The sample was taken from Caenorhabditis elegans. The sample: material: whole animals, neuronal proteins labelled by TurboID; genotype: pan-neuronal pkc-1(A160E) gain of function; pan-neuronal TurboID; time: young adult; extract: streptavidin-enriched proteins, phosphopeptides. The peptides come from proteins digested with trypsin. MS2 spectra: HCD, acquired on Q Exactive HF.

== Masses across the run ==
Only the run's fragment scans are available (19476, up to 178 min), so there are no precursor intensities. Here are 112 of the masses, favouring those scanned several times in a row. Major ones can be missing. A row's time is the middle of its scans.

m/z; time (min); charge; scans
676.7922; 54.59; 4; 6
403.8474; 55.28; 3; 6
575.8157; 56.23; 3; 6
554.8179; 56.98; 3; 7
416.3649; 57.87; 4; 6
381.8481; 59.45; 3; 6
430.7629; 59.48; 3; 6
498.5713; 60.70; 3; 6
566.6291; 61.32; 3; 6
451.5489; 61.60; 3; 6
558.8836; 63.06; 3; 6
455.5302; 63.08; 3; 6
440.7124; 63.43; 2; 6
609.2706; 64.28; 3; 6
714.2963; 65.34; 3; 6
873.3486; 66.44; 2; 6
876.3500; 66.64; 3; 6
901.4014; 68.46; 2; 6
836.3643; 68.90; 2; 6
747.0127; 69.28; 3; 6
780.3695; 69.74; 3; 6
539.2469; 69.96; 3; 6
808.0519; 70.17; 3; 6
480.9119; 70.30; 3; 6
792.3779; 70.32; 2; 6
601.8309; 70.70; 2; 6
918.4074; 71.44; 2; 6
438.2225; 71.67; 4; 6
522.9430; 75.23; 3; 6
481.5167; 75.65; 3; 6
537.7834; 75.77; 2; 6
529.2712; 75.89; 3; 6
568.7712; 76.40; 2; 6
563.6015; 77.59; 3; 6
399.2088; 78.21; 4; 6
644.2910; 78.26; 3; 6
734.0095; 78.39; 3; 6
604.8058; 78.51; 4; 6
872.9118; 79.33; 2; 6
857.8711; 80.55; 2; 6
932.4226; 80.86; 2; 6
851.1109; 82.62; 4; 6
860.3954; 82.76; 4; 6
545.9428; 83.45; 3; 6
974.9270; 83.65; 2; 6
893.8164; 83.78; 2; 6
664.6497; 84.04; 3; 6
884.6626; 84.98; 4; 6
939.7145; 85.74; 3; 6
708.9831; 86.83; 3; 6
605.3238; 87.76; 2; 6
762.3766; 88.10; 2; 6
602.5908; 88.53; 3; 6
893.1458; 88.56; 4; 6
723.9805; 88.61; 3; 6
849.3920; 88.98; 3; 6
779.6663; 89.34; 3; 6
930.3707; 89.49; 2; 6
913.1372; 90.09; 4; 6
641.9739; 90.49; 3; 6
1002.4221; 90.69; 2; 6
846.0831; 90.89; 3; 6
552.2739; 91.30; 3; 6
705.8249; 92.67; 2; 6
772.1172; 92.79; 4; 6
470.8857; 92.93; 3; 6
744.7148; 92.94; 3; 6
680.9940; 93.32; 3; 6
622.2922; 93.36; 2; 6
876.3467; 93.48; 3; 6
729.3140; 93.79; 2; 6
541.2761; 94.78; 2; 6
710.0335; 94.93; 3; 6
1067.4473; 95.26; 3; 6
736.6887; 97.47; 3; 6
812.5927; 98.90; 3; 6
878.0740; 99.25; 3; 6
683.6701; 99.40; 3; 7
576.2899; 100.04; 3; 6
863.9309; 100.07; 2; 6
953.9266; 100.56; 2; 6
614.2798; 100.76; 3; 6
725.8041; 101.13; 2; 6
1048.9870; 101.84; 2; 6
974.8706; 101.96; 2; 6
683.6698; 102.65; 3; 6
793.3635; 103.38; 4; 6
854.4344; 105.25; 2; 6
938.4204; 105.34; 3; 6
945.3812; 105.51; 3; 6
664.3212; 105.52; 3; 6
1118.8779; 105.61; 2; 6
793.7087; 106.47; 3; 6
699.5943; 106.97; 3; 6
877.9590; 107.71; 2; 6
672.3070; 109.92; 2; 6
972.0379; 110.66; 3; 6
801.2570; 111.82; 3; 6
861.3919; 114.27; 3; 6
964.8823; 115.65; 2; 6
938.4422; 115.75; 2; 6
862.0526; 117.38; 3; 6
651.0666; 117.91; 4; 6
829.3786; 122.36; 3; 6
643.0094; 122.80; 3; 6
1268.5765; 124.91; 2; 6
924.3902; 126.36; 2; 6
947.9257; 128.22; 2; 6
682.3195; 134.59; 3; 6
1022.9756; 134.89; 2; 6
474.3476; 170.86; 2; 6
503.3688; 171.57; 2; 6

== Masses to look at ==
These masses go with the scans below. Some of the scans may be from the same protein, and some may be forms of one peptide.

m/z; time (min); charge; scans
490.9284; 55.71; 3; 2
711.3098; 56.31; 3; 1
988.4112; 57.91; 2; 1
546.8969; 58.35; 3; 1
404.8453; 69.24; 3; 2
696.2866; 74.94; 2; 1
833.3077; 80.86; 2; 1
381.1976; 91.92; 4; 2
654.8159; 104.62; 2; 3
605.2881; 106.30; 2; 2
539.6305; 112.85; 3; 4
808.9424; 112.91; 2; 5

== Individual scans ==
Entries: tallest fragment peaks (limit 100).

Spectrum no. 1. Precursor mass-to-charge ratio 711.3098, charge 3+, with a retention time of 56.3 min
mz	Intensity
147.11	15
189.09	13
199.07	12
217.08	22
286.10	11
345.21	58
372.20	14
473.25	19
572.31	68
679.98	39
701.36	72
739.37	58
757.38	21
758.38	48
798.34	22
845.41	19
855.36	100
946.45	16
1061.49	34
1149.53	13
Best candidate: RSQTVEGSTDSEGGGGTT(+79.97)PTK
Conf.: likely
Could also be: RSQTVEGSTDSEGGGGT(+79.97)TPTK, unlikely
Source protein: Triple functional domain protein (unc-73, H2KYM4)
Marked peaks for the leading candidate:
y_1: 147.11
int ST: 189.09
int TD-H2O: 199.07
int TD: 217.08
y_3: 345.21
b_3: 372.20
b_4: 473.25
b_5: 572.31
b_6: 701.36
y_9-H3PO4: 757.38
b_7: 758.38
y_8: 798.34
b_8: 845.41
y_9: 855.36
b_9: 946.45
b_10: 1061.49

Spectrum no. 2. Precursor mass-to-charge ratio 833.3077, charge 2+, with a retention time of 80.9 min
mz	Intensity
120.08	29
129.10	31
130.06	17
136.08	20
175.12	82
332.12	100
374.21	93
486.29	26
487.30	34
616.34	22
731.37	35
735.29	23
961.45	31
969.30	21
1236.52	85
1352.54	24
Best candidate: S(+79.97)FDDC(+57.02)ETDEIAQR
Conf.: confident
Source protein: CRC domain-containing protein (CELE_ZK287.1, Q23460)
Marked peaks:
imm(F): 120.08
y_1: 175.12
b_3-H3PO4: 332.12
y_3: 374.21
y_4: 487.30
y_5: 616.34
y_6: 731.37
y_8: 961.45
y_10: 1236.52

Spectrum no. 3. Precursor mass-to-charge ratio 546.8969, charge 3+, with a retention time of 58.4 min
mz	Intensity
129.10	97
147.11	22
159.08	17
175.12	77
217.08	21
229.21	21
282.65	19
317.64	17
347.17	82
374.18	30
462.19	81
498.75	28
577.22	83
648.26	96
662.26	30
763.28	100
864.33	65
Best candidate: HKS(+79.97)TGALTDADDGDR
Conf.: possible
Could also be: HKST(+79.97)GALTDADDGDR, possible
Source protein: WD repeat-containing protein fzy-1 (fzy-1, Q09373)
Marked peaks for the leading candidate:
int TG: 159.08
y_1: 175.12
b_3^2: 217.08
b_6-H3PO4^2: 282.65
y_3: 347.17
y_4: 462.19
y_5: 577.22
y_6: 648.26
b_6: 662.26
y_7: 763.28
y_8: 864.33

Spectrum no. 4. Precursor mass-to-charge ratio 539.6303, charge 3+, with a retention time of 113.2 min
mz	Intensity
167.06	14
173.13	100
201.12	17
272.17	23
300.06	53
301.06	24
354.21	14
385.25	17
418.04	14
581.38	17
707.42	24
Best candidate: TVLAQSLVGS(+79.97)PVLPR
Conf.: probable
Source protein: Rho GTPase-activating protein syd-1 (syd-1, Q86NH1)
Marked peaks:
a_2: 173.13
b_2: 201.12
y_2: 272.17
y_7-H3PO4^2: 354.21
y_3: 385.25
y_5: 581.38
y_7-H3PO4: 707.42

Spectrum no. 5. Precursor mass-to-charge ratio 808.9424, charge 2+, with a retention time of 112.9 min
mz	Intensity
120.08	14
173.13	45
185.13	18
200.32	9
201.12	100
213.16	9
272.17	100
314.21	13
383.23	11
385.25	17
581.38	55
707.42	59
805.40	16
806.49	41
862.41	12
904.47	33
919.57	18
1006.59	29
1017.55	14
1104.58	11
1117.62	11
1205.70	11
The same neutral mass as scan 4, at another charge and at about the same time. The peaks in common include that scan's b_2, y_2 and y_5.
Best candidate: TVLAQSLVGS(+79.97)PVLPR
Conf.: confident
Source protein: Rho GTPase-activating protein syd-1 (syd-1, Q86NH1)
Marked peaks:
a_2: 173.13
int LA: 185.13
b_2: 201.12
int VL: 213.16
y_2: 272.17
b_3: 314.21
y_5: 581.38
y_7-H3PO4: 707.42
y_7: 805.40
y_8-H3PO4: 806.49
y_8: 904.47
y_9-H3PO4: 919.57
y_9: 1017.55
y_10: 1104.58
y_12-H3PO4: 1205.70

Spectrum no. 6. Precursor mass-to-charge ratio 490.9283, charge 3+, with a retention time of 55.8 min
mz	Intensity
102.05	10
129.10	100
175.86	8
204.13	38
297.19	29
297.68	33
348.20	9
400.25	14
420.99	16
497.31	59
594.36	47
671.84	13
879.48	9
Best candidate: KPAKS(+79.97)PTSPPPVGK
Conf.: possible
Could also be: KPAKSPTS(+79.97)PPPVGK, unlikely; KPAKSPT(+79.97)SPPPVGK, unlikely
Source protein: a variant or close relative of Triple functional domain protein (unc-73, H2KYM4)
Marked peaks for the leading candidate:
y_1-H2O: 129.10
y_2: 204.13
b_3: 297.19
y_6^2: 297.68
y_4: 400.25
y_5: 497.31
y_6: 594.36
y_13^2: 671.84

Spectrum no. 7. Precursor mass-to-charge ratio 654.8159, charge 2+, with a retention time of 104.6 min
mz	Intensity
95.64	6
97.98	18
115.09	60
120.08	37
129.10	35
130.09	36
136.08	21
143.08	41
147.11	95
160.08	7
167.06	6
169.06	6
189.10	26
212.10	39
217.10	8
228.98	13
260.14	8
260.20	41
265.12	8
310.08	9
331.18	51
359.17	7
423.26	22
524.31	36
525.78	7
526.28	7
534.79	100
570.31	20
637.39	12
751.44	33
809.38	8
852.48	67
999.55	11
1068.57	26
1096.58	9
Best candidate: AAS(+79.97)FTNLTYIK
Conf.: confident
Source protein: Uncharacterized protein (C46G7.2, O02141)
Marked peaks:
a_2: 115.09
imm(F): 120.08
y_1-H2O: 129.10
y_1-NH3: 130.09
imm(Y): 136.08
b_2: 143.08
y_1: 147.11
b_3-H3PO4: 212.10
y_2: 260.20
int TY: 265.12
b_3: 310.08
b_4-H3PO4: 359.17
y_3: 423.26
y_4: 524.31
y_9-H3PO4^2: 534.79
y_10-H3PO4^2: 570.31
y_5: 637.39
y_6: 751.44
y_7: 852.48
y_8: 999.55
y_9-H3PO4: 1068.57

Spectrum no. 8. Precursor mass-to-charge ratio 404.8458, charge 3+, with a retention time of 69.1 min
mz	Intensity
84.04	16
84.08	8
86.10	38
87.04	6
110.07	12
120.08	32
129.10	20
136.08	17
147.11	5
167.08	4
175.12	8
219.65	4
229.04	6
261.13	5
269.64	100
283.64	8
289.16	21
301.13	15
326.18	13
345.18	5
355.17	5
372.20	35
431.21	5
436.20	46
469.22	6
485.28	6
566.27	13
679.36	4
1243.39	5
Best candidate: YHVS(+79.97)PLM(+15.99)NR
Conf.: confident
Source protein: Rho GTPase-activating protein syd-1 (syd-1, Q86NH1)
Marked peaks:
imm(L/I): 86.10
imm(H): 110.07
imm(Y): 136.08
y_1: 175.12
int LM(+15.99): 261.13
b_5-H3PO4^2: 283.64
y_2: 289.16
b_2: 301.13
a_3: 372.20
y_3: 436.20
b_4-H3PO4: 469.22
b_5-H3PO4: 566.27
b_6-H3PO4: 679.36

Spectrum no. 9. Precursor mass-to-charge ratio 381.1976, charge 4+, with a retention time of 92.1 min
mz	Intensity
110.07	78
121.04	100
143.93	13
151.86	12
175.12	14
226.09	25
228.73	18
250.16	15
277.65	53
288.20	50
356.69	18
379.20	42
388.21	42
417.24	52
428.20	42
Best candidate: RRS(+79.97)FIDLHELR
Conf.: confident
Source protein: CRC domain-containing protein (CELE_ZK287.1, Q23460)
Marked peaks:
imm(H): 110.07
y_1: 175.12
y_4^2: 277.65
y_2: 288.20
b_6-H3PO4^2: 379.20
y_3: 417.24
b_6^2: 428.20

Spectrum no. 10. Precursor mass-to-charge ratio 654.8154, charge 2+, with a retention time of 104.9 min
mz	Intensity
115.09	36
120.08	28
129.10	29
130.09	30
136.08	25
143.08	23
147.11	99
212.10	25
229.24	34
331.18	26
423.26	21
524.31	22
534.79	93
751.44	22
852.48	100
Same precursor as scan 7 and at about the same time. Recurring here: scan 7's b_2, y_1, y_3, y_4, y_6 and y_7.
Best candidate: AAS(+79.97)FTNLTYIK
Conf.: confident
Source protein: Uncharacterized protein (C46G7.2, O02141)
Marked peaks:
a_2: 115.09
imm(F): 120.08
y_1-H2O: 129.10
y_1-NH3: 130.09
imm(Y): 136.08
b_2: 143.08
y_1: 147.11
b_3-H3PO4: 212.10
y_3: 423.26
y_4: 524.31
y_9-H3PO4^2: 534.79
y_6: 751.44
y_7: 852.48

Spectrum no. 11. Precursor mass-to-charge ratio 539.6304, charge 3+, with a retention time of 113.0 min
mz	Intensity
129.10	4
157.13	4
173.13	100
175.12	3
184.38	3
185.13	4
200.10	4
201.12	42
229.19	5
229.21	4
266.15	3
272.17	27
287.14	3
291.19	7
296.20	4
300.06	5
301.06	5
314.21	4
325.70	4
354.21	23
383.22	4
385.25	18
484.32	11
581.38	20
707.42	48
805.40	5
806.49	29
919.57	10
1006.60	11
The same precursor as scan 4 and at about the same time. Recurring here: that scan's b_2, y_2, y_3 and y_5.
Best candidate: TVLAQSLVGS(+79.97)PVLPR
Conf.: confident
Source protein: Rho GTPase-activating protein syd-1 (syd-1, Q86NH1)
Marked peaks:
int LA-CO: 157.13
a_2: 173.13
y_1: 175.12
int LA: 185.13
int AQ: 200.10
b_2: 201.12
y_2: 272.17
int AQS: 287.14
y_5^2: 291.19
b_3-H2O: 296.20
b_3: 314.21
y_6-H3PO4^2: 325.70
y_7-H3PO4^2: 354.21
y_3: 385.25
y_4: 484.32
y_5: 581.38
y_7-H3PO4: 707.42
y_7: 805.40
y_8-H3PO4: 806.49
y_9-H3PO4: 919.57
y_10-H3PO4: 1006.60

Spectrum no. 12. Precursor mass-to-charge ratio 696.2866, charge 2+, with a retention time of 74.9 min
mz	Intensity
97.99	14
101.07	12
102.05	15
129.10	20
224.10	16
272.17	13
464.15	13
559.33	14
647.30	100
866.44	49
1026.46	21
Best candidate: S(+79.97)PTC(+57.02)SGYSSLPR
Conf.: probable
Source protein: Echinoderm microtubule-associated protein-like elp-1 (elp-1, O45487)
Marked peaks:
y_2: 272.17
y_5: 559.33
parent-H3PO4^2: 647.30
y_8: 866.44
y_9: 1026.46

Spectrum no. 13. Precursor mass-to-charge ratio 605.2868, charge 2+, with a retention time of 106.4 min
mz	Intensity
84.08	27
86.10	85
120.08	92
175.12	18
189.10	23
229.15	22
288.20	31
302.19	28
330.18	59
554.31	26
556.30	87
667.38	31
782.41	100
Best candidate: S(+79.97)FIDLHELR
Conf.: confident
Source protein: CRC domain-containing protein (CELE_ZK287.1, Q23460)
Marked peaks:
imm(L/I): 86.10
imm(F): 120.08
y_1: 175.12
y_2: 288.20
b_3-H3PO4: 330.18
y_4: 554.31
parent-H3PO4^2: 556.30
y_5: 667.38
y_6: 782.41

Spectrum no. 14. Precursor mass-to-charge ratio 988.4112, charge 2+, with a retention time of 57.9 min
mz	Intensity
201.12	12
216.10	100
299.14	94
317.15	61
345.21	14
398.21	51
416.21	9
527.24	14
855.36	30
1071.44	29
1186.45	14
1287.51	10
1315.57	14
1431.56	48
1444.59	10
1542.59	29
Best candidate: SQTVEGSTDSEGGGGTT(+79.97)PTK
Conf.: likely
Could also be: SQTVEGSTDSEGGGGT(+79.97)TPTK, unlikely
Source protein: Triple functional domain protein (unc-73, H2KYM4)
Marked peaks for the leading candidate:
int TV: 201.12
b_2: 216.10
b_3-H2O: 299.14
b_3: 317.15
y_3: 345.21
b_4-H2O: 398.21
b_4: 416.21
b_5-H2O: 527.24
y_9: 855.36
y_11: 1071.44
y_12: 1186.45
y_13: 1287.51
y_15: 1431.56
y_16-H2O: 1542.59

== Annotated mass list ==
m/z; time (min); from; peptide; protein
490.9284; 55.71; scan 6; KPAKS(+79.97)PTSPPPVGK (site uncertain); a variant or close relative of unc-73
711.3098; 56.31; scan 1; RSQTVEGSTDSEGGGGTT(+79.97)PTK (site uncertain); unc-73
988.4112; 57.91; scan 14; SQTVEGSTDSEGGGGTT(+79.97)PTK (site uncertain); unc-73
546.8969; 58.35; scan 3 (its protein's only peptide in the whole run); HKS(+79.97)TGALTDADDGDR (site uncertain); fzy-1 (rests on one peptide)
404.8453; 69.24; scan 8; YHVS(+79.97)PLM(+15.99)NR; syd-1
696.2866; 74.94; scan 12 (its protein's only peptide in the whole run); S(+79.97)PTC(+57.02)SGYSSLPR; elp-1 (rests on one peptide)
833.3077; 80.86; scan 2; S(+79.97)FDDC(+57.02)ETDEIAQR; CRC domain-containing protein (Q23460)
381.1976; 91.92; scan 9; RRS(+79.97)FIDLHELR; CRC domain-containing protein (Q23460)
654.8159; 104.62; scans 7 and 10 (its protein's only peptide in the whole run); AAS(+79.97)FTNLTYIK; C46G7.2 (rests on one peptide)
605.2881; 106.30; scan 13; S(+79.97)FIDLHELR; CRC domain-containing protein (Q23460)
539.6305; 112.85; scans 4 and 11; TVLAQSLVGS(+79.97)PVLPR; syd-1
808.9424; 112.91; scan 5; TVLAQSLVGS(+79.97)PVLPR; syd-1

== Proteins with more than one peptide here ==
- Scans 1, 6 and 14: 3 peptides of Triple functional domain protein (unc-73, H2KYM4) or of its close relatives.
- Scans 2, 9 and 13: 3 peptides of CRC domain-containing protein (CELE_ZK287.1, Q23460). These scans cover residues 410-420 and 459-471 of its 497 residues.
- Scans 4, 5, 8 and 11: 2 peptides of Rho GTPase-activating protein syd-1 (syd-1, Q86NH1). These scans cover residues 554-568 and 585-593 of its 987 residues.